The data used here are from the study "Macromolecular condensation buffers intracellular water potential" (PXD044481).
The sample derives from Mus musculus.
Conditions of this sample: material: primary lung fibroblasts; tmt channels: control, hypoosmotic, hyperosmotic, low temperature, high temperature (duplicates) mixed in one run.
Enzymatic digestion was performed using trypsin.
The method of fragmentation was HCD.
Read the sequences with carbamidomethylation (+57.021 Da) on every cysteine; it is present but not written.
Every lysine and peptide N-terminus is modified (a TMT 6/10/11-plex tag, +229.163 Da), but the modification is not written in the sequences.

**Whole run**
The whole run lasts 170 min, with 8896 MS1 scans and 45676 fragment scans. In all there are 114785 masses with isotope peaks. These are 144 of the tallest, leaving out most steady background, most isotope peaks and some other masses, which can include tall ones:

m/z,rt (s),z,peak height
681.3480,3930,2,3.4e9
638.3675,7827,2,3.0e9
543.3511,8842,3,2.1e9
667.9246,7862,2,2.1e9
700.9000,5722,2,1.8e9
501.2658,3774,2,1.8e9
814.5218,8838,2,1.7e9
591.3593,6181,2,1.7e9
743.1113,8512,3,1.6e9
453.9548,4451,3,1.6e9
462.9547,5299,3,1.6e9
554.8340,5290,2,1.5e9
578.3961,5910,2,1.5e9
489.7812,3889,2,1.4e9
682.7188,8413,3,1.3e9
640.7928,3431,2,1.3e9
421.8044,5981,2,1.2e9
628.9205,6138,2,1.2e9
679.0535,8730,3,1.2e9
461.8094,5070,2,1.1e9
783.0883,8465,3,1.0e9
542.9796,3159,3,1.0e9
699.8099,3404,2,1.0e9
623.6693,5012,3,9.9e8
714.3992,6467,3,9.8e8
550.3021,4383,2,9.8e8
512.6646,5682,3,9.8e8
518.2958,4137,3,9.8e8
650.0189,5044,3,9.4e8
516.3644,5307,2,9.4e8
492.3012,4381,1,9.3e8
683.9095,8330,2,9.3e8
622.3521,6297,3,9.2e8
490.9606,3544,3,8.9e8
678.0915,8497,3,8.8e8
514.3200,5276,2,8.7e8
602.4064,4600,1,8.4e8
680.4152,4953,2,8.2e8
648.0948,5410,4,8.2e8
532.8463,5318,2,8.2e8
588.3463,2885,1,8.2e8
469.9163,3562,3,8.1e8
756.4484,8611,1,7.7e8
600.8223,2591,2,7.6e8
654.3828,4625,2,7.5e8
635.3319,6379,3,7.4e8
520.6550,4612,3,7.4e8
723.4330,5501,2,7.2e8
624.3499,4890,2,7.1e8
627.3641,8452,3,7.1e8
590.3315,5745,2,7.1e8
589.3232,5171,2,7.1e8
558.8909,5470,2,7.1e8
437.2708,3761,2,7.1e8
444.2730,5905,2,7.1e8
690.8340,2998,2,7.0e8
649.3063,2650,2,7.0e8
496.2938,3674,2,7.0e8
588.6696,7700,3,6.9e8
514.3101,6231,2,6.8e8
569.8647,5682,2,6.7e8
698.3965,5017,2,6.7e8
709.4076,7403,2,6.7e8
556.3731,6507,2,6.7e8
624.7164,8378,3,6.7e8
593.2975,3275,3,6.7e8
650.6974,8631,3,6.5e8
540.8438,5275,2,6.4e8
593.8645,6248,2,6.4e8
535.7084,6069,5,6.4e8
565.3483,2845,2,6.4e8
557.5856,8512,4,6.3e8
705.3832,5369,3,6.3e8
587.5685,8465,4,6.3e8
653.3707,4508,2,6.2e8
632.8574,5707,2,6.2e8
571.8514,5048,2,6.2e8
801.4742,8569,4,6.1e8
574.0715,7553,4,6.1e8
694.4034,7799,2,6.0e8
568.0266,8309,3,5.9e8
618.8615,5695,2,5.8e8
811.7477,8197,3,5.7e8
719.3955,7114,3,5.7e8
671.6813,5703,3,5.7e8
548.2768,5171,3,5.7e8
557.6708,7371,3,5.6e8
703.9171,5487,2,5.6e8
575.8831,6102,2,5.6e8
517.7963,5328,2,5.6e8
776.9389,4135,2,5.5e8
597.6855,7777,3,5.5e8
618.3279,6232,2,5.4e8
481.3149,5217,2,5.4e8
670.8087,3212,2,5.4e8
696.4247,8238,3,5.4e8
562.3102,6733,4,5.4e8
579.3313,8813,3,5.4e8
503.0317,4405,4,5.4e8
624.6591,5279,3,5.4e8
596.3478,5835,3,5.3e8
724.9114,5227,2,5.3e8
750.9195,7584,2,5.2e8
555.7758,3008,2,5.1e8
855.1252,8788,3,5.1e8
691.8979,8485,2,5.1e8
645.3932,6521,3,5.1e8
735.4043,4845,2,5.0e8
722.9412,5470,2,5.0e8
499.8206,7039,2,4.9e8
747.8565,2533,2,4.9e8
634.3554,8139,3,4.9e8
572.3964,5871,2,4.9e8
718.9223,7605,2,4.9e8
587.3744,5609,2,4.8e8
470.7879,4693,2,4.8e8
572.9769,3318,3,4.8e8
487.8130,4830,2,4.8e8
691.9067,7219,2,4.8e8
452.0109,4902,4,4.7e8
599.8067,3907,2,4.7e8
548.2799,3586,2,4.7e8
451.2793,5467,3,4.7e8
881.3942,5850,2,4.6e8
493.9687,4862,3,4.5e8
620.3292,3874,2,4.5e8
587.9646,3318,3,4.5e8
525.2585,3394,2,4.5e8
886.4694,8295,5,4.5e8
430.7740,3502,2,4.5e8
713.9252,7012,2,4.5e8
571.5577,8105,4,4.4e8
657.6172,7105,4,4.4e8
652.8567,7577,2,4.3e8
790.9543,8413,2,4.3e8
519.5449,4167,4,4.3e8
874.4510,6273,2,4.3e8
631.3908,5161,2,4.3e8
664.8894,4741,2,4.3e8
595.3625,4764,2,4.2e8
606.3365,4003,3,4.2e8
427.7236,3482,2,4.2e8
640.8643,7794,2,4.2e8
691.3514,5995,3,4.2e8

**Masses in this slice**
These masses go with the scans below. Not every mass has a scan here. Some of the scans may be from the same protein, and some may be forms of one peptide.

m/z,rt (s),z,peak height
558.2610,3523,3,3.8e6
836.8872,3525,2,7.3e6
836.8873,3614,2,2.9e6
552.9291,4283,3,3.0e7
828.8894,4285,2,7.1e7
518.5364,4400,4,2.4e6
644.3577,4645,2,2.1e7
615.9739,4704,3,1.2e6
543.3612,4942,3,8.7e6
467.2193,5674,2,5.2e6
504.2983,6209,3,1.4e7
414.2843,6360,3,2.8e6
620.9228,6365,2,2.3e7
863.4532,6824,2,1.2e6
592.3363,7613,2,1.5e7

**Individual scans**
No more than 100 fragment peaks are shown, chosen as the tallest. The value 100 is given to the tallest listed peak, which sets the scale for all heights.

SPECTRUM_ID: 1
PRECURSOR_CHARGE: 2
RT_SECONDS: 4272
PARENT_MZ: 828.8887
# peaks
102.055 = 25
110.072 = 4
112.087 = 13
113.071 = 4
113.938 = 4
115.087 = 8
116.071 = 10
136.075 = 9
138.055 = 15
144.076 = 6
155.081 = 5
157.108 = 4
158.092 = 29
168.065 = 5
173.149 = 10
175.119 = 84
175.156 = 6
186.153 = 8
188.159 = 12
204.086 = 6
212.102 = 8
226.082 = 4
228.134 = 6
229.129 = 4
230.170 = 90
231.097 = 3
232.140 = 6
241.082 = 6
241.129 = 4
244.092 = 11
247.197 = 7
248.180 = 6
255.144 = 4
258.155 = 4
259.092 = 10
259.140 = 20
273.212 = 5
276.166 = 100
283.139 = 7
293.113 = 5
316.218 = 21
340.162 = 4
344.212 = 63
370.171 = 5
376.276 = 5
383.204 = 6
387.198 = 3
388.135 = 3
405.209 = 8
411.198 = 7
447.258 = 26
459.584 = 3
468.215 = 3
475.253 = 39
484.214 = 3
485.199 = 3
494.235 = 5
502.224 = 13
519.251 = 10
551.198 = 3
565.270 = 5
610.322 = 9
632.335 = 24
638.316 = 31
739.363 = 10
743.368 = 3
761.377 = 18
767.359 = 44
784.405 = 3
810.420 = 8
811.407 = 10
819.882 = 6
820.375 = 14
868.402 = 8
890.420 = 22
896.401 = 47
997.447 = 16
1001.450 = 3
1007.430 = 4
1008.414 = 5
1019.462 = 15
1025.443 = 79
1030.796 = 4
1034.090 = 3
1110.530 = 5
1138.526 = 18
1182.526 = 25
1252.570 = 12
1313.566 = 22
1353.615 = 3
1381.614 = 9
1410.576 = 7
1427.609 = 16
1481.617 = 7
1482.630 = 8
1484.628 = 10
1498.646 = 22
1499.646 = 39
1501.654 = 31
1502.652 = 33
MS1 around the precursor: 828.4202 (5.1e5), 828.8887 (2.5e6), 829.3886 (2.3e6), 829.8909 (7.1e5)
Peak identities: {"y1": 175.119, "y2": 276.166, "y3": 405.209, "y4": 519.251, "y5": 632.335, "y6": 761.377, "y7": 890.420, "y8": 1019.462, "y9": 1182.526, "y10": 1313.566, "b1": 344.212, "b2": 475.253, "b3": 638.316, "b4": 767.359, "b5": 896.401, "b6": 1025.443, "b7": 1138.526, "b8": 1252.570, "b9": 1381.614, "y1-H2O": 157.108, "y1-NH3": 158.092, "y2-H2O": 258.155, "y2-NH3": 259.140, "y3-H2O": 387.198, "y4-NH3": 502.224, "y6-H2O": 743.368, "y8-H2O": 1001.450, "b6-H2O": 1007.430, "b6-NH3": 1008.414, "a1": 316.218, "a2": 447.258, "a3": 610.322, "a4": 739.363, "a5": 868.402, "a6": 997.447, "a7": 1110.530, "a9": 1353.615, "parent-H2O 2+": 819.882, "parent-NH3 2+": 820.375, "NE-H2O internal": 226.082, "IN internal": 228.134, "ET internal": 231.097, "EE-H2O internal": 241.082, "NE internal": 244.092, "EE internal": 259.092, "YE internal": 293.113, "EEE internal": 388.135, "YEEE internal": 551.198, "imm. E": 102.055, "imm. R-NH3": 112.087, "imm. Y": 136.075, "cleaved tag": 230.170}
Plausible peptides: {"NMYEEEINETR": 0.99}
From: Lamin-B1 (Lmnb1, P14733)

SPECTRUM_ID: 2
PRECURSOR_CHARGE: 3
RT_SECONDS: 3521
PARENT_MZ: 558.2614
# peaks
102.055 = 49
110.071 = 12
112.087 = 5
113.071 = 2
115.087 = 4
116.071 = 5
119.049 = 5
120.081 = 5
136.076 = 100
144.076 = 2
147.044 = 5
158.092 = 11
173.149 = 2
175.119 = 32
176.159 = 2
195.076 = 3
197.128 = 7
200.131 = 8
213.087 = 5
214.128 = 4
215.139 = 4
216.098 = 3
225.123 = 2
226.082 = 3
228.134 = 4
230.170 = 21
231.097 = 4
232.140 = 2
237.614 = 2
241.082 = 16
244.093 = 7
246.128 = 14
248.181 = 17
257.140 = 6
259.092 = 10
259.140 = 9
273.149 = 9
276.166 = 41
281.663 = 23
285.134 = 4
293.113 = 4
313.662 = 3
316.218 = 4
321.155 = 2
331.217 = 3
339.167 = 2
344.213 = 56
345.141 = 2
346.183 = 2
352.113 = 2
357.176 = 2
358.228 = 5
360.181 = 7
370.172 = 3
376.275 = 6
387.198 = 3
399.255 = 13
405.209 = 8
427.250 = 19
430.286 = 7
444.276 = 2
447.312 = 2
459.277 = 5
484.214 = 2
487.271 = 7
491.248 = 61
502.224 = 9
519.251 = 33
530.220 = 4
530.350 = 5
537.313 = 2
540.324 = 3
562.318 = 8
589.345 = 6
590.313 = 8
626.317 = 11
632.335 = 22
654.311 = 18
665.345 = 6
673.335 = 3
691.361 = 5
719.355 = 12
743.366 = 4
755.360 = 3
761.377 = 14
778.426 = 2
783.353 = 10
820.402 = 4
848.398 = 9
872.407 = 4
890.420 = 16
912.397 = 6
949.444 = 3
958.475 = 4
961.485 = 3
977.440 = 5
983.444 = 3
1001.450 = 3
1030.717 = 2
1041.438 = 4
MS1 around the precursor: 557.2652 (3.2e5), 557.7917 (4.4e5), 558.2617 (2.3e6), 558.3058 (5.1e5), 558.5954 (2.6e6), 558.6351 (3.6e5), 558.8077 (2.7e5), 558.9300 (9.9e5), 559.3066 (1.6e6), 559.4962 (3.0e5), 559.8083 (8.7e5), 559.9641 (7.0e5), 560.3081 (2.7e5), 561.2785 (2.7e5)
Against scan 1, this peptide measures about 16.00 Da heavier. Shared peaks include that scan's b1, y1, y2, y3, y4, y5, y6 and y7. Moved by the same mass: scan 1's b2 to 491.248, b3 to 654.311, b4 to 783.353, b5 to 912.397, b6 to 1041.438.
Peak identities: {"y1": 175.119, "y2": 276.166, "y3": 405.209, "y4": 519.251, "y5": 632.335, "y6": 761.377, "y7": 890.420, "b1": 344.213, "b2": 491.248, "b3": 654.311, "b4": 783.353, "b5": 912.397, "b6": 1041.438, "y1-NH3": 158.092, "y2-NH3": 259.140, "y3-H2O": 387.198, "y4-NH3": 502.224, "y6-H2O": 743.366, "y7-H2O": 872.407, "y8-H2O": 1001.450, "b2-CH4SO": 427.250, "b3-CH4SO": 590.313, "b4-CH4SO": 719.355, "b5-CH4SO": 848.398, "b6-CH4SO": 977.440, "a1": 316.218, "a3": 626.317, "a4": 755.360, "ET-H2O internal": 213.087, "NE-CO internal": 216.098, "NE-H2O internal": 226.082, "IN internal": 228.134, "ET internal": 231.097, "EE-H2O internal": 241.082, "NE internal": 244.093, "EE internal": 259.092, "YE internal": 293.113, "EIN-H2O internal": 339.167, "NET internal": 345.141, "EIN internal": 357.176, "imm. E": 102.055, "imm. R-NH3": 112.087, "imm. Y": 136.076, "cleaved tag": 230.170}
Plausible peptides: {"NM[Oxidation]YEEEINETR": 0.99}
From: Lamin-B1 (Lmnb1, P14733)

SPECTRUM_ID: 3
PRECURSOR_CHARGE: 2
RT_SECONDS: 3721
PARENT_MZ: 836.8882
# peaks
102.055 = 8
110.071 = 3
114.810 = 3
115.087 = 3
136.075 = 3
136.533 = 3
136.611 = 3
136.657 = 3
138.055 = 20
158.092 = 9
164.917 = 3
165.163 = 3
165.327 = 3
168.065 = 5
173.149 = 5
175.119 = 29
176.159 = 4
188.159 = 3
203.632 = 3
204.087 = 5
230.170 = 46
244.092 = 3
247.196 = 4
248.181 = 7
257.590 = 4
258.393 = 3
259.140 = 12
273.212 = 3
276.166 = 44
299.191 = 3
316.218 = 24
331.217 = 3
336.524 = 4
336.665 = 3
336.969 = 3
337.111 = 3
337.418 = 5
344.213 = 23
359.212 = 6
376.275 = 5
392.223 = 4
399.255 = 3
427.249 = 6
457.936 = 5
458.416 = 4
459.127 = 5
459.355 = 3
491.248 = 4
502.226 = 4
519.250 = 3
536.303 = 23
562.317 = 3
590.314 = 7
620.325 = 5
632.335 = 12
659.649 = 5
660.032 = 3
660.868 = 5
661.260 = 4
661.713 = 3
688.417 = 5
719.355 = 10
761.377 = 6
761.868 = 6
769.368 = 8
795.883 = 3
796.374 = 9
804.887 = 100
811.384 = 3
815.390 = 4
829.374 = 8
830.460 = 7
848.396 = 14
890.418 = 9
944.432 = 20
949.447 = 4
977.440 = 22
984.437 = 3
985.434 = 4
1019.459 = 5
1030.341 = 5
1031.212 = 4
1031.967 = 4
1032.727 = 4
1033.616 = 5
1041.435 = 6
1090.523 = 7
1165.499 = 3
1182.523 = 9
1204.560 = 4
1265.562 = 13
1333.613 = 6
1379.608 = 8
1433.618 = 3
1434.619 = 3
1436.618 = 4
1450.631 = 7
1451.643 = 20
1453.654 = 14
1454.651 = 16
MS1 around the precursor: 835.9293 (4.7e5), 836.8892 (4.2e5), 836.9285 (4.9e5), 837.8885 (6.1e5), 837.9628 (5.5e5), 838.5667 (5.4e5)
The same neutral mass as scan 2, in a different charge state, but 3 min later. Shared peaks include that scan's b2, b6, y1, y2, y4, y5, y6 and y7.
Peak identities: {"y1": 175.119, "y2": 276.166, "y4": 519.250, "y5": 632.335, "y6": 761.377, "y7": 890.418, "y8": 1019.459, "y9": 1182.523, "b1": 344.213, "b2": 491.248, "b6": 1041.435, "y1-NH3": 158.092, "y2-NH3": 259.140, "y4-NH3": 502.226, "y9-NH3": 1165.499, "y10-CH4SO": 1265.562, "b2-CH4SO": 427.249, "b3-CH4SO": 590.314, "b4-CH4SO": 719.355, "b5-CH4SO": 848.396, "b6-CH4SO": 977.440, "b7-CH4SO": 1090.523, "b8-CH4SO": 1204.560, "b9-CH4SO": 1333.613, "b9-H2O": 1379.608, "a1": 316.218, "parent-CH4SO 2+": 804.887, "imm. E": 102.055, "imm. Y": 136.075, "cleaved tag": 230.170}
Plausible peptides: {"NM[Oxidation]YEEEINETR": 0.99}
From: Lamin-B1 (Lmnb1, P14733)

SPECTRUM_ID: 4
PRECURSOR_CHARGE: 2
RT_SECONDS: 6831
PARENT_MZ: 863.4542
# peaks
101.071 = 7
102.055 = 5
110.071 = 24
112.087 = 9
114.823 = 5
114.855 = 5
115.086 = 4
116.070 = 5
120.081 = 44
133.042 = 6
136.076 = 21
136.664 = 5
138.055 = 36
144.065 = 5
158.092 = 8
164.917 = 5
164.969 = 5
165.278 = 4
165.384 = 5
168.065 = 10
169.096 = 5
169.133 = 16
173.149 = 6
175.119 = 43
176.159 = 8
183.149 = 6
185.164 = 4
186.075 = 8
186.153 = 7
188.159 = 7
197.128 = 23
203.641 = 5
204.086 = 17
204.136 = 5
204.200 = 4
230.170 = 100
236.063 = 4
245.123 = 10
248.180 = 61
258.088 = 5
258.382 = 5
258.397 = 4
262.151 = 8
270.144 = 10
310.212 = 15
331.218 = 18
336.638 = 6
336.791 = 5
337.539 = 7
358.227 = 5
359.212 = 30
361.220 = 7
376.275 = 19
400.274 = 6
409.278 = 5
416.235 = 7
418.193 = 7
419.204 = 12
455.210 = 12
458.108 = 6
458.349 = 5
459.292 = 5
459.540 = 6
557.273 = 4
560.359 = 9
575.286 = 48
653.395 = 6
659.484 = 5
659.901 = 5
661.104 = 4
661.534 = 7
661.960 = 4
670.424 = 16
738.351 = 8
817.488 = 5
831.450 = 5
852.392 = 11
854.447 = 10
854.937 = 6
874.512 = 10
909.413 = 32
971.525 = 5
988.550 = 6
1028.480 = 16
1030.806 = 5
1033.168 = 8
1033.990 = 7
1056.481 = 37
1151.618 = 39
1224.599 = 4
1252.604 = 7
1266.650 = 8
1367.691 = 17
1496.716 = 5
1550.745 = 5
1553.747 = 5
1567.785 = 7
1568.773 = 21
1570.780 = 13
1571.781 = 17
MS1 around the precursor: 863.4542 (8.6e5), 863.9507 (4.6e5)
Peak identities: {"y1": 175.119, "y2": 262.151, "y3": 361.220, "y6": 670.424, "y7": 817.488, "y8": 874.512, "y9": 988.550, "y10": 1151.618, "y11": 1266.650, "y12": 1367.691, "b1": 359.212, "b3": 575.286, "b4": 738.351, "b5": 852.392, "b6": 909.413, "b7": 1056.481, "b9": 1252.604, "y1-NH3": 158.092, "y2-NH3": 245.123, "y6-NH3": 653.395, "y9-NH3": 971.525, "b3-H2O": 557.273, "a1": 331.218, "a7": 1028.480, "parent-H2O 2+": 854.447, "parent-NH3 2+": 854.937, "PVL internal": 310.212, "PVLV internal": 409.278, "imm. E": 102.055, "imm. R-NH3": 112.087, "imm. F": 120.081, "imm. Y": 136.076, "cleaved tag": 230.170}
Plausible peptides: {"ETDYNGFPVLVSR": 0.99}
From: H(+)/Cl(-) exchange transporter 4 (Clcn4, Q61418)

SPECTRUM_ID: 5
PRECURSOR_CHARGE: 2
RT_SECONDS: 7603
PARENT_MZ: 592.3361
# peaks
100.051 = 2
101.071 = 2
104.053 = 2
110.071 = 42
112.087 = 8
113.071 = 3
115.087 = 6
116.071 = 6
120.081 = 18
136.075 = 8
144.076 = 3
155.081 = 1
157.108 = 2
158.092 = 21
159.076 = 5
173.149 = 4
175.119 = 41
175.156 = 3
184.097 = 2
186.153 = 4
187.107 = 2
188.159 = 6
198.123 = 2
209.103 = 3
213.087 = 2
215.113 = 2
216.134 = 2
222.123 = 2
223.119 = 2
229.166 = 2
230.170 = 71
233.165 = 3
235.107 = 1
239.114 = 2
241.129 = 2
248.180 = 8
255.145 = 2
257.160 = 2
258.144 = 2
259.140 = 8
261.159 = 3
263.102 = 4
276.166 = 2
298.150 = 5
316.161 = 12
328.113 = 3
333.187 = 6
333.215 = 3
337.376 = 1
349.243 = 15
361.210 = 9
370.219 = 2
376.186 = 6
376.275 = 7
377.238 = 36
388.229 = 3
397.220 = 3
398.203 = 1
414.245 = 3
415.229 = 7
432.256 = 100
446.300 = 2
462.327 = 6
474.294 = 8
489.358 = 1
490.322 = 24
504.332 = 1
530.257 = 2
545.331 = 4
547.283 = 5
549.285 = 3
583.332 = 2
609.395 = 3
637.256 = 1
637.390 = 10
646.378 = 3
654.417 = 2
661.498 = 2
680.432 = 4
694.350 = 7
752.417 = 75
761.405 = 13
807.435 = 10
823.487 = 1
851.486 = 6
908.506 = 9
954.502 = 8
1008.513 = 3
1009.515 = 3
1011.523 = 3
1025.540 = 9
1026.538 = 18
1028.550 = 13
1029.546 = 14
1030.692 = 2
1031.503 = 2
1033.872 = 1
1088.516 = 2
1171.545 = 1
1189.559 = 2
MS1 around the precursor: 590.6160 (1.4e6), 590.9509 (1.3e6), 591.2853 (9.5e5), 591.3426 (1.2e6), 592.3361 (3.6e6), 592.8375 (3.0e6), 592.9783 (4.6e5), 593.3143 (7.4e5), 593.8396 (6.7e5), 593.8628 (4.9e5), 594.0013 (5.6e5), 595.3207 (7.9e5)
Peak identities: {"y1": 175.119, "y2": 276.166, "y3": 333.187, "y4": 432.256, "y5": 547.283, "y6": 694.350, "y7": 807.435, "b1": 377.238, "b2": 490.322, "b3": 637.390, "b4": 752.417, "b5": 851.486, "b6": 908.506, "y1-H2O": 157.108, "y1-NH3": 158.092, "y2-NH3": 259.140, "y3-NH3": 316.161, "y4-H2O": 414.245, "y4-NH3": 415.229, "y5-NH3": 530.257, "a1": 349.243, "a2": 462.327, "a3": 609.395, "a5": 823.487, "parent-H2O 2+": 583.332, "GT internal": 159.076, "IF-CO internal": 233.165, "FD-CO internal": 235.107, "VGT internal": 258.144, "IF internal": 261.159, "FD internal": 263.102, "IFD internal": 376.186, "imm. R-NH3": 112.087, "imm. F": 120.081, "cleaved tag": 230.170}
Plausible peptides: {"FIFDVGTR": 0.99}
From: Cyclin-K (Ccnk, O88874)

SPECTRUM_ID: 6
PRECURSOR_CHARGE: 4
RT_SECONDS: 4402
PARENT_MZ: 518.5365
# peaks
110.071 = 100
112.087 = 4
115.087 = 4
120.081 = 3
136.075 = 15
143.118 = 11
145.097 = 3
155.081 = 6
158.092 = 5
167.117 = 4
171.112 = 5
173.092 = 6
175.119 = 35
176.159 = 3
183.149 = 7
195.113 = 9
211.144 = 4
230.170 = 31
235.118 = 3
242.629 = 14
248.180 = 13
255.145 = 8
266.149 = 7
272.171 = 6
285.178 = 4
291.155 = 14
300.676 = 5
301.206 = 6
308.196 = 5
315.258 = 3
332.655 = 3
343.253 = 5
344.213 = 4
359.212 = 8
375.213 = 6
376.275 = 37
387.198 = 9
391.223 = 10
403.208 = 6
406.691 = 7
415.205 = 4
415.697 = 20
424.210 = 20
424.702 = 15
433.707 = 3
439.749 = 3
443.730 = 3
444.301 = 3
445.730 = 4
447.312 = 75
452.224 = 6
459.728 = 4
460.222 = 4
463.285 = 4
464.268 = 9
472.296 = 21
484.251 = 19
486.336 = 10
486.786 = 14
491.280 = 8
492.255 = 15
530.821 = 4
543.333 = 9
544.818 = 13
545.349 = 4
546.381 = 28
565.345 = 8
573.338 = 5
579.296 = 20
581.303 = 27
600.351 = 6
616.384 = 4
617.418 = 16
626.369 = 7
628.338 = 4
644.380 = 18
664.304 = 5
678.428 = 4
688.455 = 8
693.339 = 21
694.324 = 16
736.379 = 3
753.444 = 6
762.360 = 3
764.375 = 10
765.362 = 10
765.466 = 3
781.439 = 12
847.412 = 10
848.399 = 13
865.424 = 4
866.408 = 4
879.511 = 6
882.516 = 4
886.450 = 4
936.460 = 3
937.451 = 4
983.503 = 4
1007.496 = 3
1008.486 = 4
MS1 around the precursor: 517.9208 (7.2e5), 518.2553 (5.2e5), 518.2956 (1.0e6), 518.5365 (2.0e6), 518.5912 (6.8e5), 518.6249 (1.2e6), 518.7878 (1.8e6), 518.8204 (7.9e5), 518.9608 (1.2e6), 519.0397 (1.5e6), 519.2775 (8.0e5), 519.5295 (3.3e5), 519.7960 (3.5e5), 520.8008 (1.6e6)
Peak identities: {"y1": 175.119, "y3": 387.198, "y4": 484.251, "y4 2+": 242.629, "y5": 581.303, "y5 2+": 291.155, "y8": 886.450, "y8 2+": 443.730, "y9": 983.503, "y9 2+": 492.255, "b1": 343.253, "b2": 472.296, "b3": 543.333, "b4": 644.380, "b5": 781.439, "b5 2+": 391.223, "b6 2+": 439.749, "b8 2+": 544.818, "y1-NH3": 158.092, "b4-H2O": 626.369, "a1": 315.258, "a2": 444.301, "a4": 616.384, "a5": 753.444, "PPA internal": 266.149, "PPL internal": 308.196, "PPAH internal": 403.208, "PPLPPA internal": 573.338, "imm. H": 110.071, "imm. R-NH3": 112.087, "cleaved tag": 230.170}
Plausible peptides: {"LEATHPPLPPAHPPPDR": 0.99}
From: Cyclin-K (Ccnk, O88874)

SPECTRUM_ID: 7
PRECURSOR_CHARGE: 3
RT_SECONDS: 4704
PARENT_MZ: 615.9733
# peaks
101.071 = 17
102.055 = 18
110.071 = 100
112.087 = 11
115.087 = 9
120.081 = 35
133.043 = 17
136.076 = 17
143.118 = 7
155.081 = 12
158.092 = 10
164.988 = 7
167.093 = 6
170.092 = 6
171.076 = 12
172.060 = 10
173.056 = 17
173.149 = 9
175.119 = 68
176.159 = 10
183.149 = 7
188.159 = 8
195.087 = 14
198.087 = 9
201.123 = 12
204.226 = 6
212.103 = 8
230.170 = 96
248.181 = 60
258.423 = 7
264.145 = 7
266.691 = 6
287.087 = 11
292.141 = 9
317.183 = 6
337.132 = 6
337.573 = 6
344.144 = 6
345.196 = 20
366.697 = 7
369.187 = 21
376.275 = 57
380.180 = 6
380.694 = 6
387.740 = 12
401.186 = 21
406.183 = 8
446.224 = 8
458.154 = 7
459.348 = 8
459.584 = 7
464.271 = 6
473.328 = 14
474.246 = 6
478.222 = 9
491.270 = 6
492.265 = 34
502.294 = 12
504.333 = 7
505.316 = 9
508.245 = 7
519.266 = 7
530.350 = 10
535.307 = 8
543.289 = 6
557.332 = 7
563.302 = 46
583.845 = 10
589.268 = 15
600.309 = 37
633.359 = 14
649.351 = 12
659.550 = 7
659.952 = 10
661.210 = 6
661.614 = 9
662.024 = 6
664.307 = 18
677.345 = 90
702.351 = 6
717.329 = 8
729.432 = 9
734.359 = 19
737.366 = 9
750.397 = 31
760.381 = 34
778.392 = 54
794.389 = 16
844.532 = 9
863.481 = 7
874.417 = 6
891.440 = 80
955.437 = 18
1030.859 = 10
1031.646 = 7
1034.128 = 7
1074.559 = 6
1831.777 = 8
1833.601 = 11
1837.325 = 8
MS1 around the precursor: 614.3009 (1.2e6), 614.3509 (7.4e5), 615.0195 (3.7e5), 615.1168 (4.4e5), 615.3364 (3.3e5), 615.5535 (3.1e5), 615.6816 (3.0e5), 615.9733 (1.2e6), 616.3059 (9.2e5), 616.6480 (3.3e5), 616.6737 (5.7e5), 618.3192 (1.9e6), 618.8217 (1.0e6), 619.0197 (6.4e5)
Peak identities: {"y1": 175.119, "y6": 664.307, "y7 2+": 401.186, "y9": 955.437, "y9 2+": 478.222, "b1": 345.196, "b2": 492.265, "b3": 563.302, "b4": 677.345, "b5": 778.392, "y1-NH3": 158.092, "y5-CH4SO": 543.289, "y6-CH4SO": 600.309, "y7-CH4SO": 737.366, "y7-CH4SO 2+": 369.187, "y8-CH4SO": 794.389, "y9-CH4SO": 891.440, "y9-CH4SO 2+": 446.224, "b5-H2O": 760.381, "a2": 464.271, "a3": 535.307, "a4": 649.351, "a5": 750.397, "PGH internal": 292.141, "PGHGG internal": 406.183, "PGHGGI internal": 519.266, "imm. H": 110.071, "imm. R-NH3": 112.087, "imm. F": 120.081, "cleaved tag": 230.170}
Plausible peptides: {"DFANTIPGHGGIM[Oxidation]DR": 0.99}
From: Phosphatidate cytidylyltransferase 1 (Cds1, P98191) (or a close relative)

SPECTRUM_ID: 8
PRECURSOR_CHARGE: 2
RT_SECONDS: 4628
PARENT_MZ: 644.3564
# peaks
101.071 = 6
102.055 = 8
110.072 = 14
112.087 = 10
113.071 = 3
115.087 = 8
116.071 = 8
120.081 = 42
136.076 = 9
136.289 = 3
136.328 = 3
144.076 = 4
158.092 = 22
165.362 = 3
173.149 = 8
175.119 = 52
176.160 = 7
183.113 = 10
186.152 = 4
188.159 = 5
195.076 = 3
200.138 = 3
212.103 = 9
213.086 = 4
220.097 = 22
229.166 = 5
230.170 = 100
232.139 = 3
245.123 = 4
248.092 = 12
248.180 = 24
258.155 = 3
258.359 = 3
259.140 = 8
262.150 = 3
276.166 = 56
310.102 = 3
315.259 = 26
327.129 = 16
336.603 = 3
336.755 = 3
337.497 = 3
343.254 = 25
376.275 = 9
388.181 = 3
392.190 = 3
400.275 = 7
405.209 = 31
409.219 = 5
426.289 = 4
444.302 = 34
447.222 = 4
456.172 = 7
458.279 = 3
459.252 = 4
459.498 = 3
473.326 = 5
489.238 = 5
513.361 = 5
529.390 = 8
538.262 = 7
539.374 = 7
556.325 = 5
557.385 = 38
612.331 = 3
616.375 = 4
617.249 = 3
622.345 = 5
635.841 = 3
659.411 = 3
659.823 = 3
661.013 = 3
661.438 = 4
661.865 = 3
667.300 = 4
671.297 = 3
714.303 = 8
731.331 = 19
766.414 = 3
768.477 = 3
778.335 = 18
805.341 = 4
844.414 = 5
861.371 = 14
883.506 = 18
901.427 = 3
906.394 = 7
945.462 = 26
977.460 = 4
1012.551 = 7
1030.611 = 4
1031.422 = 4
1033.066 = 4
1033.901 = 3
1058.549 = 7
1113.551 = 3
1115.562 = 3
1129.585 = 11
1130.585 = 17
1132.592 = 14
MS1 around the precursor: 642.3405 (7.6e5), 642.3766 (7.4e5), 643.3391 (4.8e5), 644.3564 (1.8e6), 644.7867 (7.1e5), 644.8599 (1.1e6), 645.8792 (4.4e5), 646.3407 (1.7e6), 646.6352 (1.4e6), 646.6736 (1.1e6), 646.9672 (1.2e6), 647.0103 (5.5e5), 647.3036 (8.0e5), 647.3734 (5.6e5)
Peak identities: {"y1": 175.119, "y2": 276.166, "y3": 405.209, "y6": 731.331, "y7": 844.414, "y8": 945.462, "b1": 343.254, "b2": 444.302, "b3": 557.385, "b5": 768.477, "b6": 883.506, "b7": 1012.551, "y1-NH3": 158.092, "y2-H2O": 258.155, "y2-NH3": 259.140, "y3-NH3": 388.181, "y5-NH3": 617.249, "y6-NH3": 714.303, "b2-H2O": 426.289, "b3-H2O": 539.374, "a1": 315.259, "a3": 529.390, "parent-NH3 2+": 635.841, "PN internal": 212.103, "PND internal": 327.129, "PNDE internal": 456.172, "imm. E": 102.055, "imm. R-NH3": 112.087, "cleaved tag": 230.170}
Plausible peptides: {"ITLPNDETR": 0.99}
From: Ubiquitin conjugation factor E4 B (Ube4b, Q9ES00)

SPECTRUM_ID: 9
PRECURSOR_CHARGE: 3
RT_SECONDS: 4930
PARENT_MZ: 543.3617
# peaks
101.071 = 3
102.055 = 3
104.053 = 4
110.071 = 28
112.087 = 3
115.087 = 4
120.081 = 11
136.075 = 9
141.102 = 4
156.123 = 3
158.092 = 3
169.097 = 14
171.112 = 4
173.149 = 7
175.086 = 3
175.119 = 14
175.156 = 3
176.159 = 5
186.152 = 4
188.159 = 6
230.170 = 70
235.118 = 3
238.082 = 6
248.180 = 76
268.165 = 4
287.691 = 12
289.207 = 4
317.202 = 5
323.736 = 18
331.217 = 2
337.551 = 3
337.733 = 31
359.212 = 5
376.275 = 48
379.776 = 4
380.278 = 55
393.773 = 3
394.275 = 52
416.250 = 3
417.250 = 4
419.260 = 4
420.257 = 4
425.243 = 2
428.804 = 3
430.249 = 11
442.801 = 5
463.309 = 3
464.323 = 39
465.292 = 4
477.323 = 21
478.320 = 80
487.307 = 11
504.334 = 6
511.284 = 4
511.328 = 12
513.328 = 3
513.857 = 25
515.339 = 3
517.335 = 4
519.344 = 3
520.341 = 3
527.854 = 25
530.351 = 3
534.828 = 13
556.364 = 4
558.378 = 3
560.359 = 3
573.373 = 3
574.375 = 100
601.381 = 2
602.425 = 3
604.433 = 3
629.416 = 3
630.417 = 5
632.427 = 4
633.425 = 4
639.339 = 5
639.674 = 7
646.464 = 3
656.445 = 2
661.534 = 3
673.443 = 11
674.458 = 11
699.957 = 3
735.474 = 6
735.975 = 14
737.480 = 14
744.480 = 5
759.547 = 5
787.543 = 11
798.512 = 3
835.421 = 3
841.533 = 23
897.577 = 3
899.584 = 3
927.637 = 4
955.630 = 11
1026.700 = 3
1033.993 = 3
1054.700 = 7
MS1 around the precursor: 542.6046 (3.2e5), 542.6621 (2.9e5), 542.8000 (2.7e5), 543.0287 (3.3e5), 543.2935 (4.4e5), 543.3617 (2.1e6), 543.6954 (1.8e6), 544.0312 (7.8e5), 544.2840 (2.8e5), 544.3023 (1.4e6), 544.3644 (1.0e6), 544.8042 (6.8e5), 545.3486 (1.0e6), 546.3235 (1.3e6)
Peak identities: {"y1": 376.275, "y2": 477.323, "y3": 574.375, "y3 2+": 287.691, "y4": 673.443, "y5": 744.480, "y6": 841.533, "y8 2+": 656.445, "b1": 317.202, "b2": 674.458, "b2 2+": 337.733, "b3": 787.543, "b3 2+": 394.275, "b4 2+": 442.801, "b5": 955.630, "b5 2+": 478.320, "b6": 1054.700, "b6 2+": 527.854, "y3-H2O": 556.364, "b6-NH3 2+": 519.344, "a1": 289.207, "a2": 646.464, "a3": 759.547, "a5": 927.637, "a6": 1026.700, "PA-CO internal": 141.102, "PA internal": 169.097, "AV internal": 171.112, "PAV internal": 268.165, "cleaved tag": 230.170}
Plausible peptides: {"SKIPAVPTK": 0.99}
From: Valine--tRNA ligase, mitochondrial (Vars2, Q3U2A8)

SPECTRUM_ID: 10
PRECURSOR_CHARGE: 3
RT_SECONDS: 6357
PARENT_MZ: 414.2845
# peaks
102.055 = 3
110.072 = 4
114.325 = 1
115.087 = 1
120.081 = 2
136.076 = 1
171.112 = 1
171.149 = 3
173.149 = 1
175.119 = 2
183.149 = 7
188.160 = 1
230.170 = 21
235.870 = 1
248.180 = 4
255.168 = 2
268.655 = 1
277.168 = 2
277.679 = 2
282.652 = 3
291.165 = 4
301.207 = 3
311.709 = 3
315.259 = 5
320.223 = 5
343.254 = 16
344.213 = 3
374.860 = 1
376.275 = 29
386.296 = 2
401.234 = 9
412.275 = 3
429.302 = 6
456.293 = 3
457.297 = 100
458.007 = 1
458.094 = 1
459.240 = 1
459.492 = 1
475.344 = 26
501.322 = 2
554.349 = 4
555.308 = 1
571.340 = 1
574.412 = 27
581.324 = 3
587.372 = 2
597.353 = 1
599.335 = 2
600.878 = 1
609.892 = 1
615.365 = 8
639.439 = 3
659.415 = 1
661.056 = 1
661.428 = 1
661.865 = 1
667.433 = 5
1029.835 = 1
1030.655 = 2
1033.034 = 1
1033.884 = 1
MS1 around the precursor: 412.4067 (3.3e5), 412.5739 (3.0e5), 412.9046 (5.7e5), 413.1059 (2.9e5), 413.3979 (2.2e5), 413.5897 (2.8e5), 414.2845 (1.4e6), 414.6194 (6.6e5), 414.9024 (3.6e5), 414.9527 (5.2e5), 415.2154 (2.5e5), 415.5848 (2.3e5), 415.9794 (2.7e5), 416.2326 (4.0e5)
Peak identities: {"y1": 376.275, "y2": 475.344, "y3": 574.412, "b1": 343.254, "b2": 457.297, "b3": 554.349, "b4": 667.433, "a1": 315.259, "a2": 429.302, "a4": 639.439, "cleaved tag": 230.170}
Plausible peptides: {"LNPIVVK": 0.99}
From: Symplekin (Sympk, Q80X82)

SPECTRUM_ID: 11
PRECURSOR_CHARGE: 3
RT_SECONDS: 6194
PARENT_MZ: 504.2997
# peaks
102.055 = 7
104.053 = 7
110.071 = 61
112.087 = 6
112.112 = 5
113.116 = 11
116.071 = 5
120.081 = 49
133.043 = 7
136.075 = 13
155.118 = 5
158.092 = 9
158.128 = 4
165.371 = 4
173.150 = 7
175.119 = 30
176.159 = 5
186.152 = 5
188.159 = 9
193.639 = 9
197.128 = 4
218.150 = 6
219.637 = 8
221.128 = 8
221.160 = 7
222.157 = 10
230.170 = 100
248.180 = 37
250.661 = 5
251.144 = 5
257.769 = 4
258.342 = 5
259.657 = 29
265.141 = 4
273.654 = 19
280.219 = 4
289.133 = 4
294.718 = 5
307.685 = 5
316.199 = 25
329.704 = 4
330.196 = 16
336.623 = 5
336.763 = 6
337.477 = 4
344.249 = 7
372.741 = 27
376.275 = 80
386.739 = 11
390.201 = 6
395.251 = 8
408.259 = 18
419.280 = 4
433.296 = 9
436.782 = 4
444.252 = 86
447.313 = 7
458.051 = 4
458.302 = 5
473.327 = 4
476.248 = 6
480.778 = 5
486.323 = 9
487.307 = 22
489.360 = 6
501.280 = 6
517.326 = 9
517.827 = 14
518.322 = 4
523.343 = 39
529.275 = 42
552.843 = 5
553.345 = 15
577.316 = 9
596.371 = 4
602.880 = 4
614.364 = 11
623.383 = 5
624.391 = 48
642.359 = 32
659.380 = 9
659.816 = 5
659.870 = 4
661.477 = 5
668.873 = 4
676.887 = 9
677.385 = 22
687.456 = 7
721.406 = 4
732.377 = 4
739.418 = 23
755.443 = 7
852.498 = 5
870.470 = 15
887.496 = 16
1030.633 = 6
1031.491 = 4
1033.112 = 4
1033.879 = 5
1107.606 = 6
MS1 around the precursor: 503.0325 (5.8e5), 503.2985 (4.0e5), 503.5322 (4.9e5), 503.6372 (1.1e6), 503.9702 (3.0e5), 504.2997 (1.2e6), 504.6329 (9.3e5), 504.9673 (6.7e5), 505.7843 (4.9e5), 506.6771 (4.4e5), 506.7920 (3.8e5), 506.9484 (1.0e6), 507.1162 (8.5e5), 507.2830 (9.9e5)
Peak identities: {"y1": 376.275, "y2": 523.343, "y3": 624.391, "y4": 739.418, "y5": 852.498, "b1 2+": 193.639, "b2 2+": 273.654, "b3": 659.380, "b3 2+": 330.196, "b4 2+": 386.739, "b5": 887.496, "b5 2+": 444.252, "y4-H2O": 721.406, "y7-H2O": 1107.606, "b2-NH3": 529.275, "b2-NH3 2+": 265.141, "b3-NH3": 642.359, "b4-NH3": 755.443, "b5-NH3": 870.470, "imm. R-NH3": 112.087, "imm. F": 120.081, "imm. C(cam)": 133.043, "cleaved tag": 230.170}
Plausible peptides: {"RCLLDTFK": 0.99}
From: Integrin-linked kinase-associated serine/threonine phosphatase 2C (Ilkap, Q8R0F6)

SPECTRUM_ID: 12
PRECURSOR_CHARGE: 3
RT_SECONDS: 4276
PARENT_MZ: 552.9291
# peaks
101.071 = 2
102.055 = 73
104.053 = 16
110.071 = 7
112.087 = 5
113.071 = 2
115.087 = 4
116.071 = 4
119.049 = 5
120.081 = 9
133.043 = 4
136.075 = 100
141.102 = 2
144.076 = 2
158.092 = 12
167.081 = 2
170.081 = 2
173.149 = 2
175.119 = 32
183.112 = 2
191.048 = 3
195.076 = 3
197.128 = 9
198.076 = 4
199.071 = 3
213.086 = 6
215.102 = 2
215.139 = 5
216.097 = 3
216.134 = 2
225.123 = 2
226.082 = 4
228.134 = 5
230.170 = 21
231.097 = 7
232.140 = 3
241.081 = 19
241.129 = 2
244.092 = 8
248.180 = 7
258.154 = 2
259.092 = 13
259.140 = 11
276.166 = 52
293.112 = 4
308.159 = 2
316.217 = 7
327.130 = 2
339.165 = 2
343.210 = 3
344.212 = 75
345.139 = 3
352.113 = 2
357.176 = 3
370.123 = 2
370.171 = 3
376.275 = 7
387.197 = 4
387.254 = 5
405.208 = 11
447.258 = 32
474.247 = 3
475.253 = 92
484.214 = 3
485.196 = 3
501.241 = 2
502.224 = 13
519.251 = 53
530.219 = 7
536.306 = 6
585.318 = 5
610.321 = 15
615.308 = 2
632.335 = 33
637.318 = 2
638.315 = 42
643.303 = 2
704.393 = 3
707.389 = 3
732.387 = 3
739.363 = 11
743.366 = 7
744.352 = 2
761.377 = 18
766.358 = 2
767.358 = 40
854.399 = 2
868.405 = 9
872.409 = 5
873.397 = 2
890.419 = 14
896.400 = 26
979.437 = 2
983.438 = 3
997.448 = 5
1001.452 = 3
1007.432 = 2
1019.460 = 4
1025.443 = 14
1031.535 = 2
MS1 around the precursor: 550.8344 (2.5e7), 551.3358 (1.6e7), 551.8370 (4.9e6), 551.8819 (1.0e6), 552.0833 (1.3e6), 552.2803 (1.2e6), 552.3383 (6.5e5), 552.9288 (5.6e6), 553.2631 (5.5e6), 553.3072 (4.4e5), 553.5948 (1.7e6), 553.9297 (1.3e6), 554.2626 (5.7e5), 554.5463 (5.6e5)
The same neutral mass as scan 1, at another charge and at about the same time. The peaks in common include that scan's y1, y2, y3, y4, y5, y6, y7 and y8.
Peak identities: {"y1": 175.119, "y2": 276.166, "y3": 405.208, "y4": 519.251, "y5": 632.335, "y6": 761.377, "y7": 890.419, "y8": 1019.460, "b1": 344.212, "b2": 475.253, "b3": 638.315, "b4": 767.358, "b5": 896.400, "b6": 1025.443, "y1-NH3": 158.092, "y2-H2O": 258.154, "y2-NH3": 259.140, "y3-H2O": 387.197, "y4-H2O": 501.241, "y4-NH3": 502.224, "y5-NH3": 615.308, "y5-NH3 2+": 308.159, "y6-H2O": 743.366, "y6-NH3": 744.352, "y7-H2O": 872.409, "y7-NH3": 873.397, "y8-H2O": 1001.452, "b6-H2O": 1007.432, "a1": 316.217, "a2": 447.258, "a3": 610.321, "a4": 739.363, "a5": 868.405, "a6": 997.448, "ET-H2O internal": 213.086, "NE-CO internal": 216.097, "NE-H2O internal": 226.082, "IN internal": 228.134, "ET internal": 231.097, "EE-H2O internal": 241.081, "NE internal": 244.092, "EE internal": 259.092, "YE internal": 293.112, "NET-H2O internal": 327.130, "EIN-H2O internal": 339.165, "NET internal": 345.139, "EIN internal": 357.176, "imm. E": 102.055, "imm. M": 104.053, "imm. R-NH3": 112.087, "imm. Y": 136.075, "cleaved tag": 230.170}
Plausible peptides: {"NMYEEEINETR": 0.99}
From: Lamin-B1 (Lmnb1, P14733)

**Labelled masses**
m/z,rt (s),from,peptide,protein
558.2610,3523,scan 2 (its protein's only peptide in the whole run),NM[Oxidation]YEEEINETR,Lmnb1 (rests on one peptide)
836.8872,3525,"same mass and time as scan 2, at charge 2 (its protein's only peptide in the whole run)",NM[Oxidation]YEEEINETR,Lmnb1 (rests on one peptide)
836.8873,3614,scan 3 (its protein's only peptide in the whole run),NM[Oxidation]YEEEINETR,Lmnb1 (rests on one peptide)
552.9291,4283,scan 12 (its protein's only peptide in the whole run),NMYEEEINETR,Lmnb1 (rests on one peptide)
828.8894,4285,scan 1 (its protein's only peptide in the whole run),NMYEEEINETR,Lmnb1 (rests on one peptide)
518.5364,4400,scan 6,LEATHPPLPPAHPPPDR,Ccnk
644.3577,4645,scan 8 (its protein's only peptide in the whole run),ITLPNDETR,Ube4b (rests on one peptide)
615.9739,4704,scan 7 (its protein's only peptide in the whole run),DFANTIPGHGGIM[Oxidation]DR,Cds1 (or a close relative) (rests on one peptide)
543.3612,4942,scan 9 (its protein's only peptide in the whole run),SKIPAVPTK,Vars2 (rests on one peptide)
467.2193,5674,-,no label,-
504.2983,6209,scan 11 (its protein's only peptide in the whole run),RCLLDTFK,Ilkap (rests on one peptide)
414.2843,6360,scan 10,LNPIVVK,Sympk
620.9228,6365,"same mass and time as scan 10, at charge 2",LNPIVVK,Sympk
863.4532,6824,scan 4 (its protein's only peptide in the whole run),ETDYNGFPVLVSR,Clcn4 (rests on one peptide)
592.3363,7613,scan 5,FIFDVGTR,Ccnk

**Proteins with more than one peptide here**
- Scans 5 and 6: 2 peptides of Cyclin-K (Ccnk, O88874). These scans cover residues 56-63 and 360-376 of its 554 residues.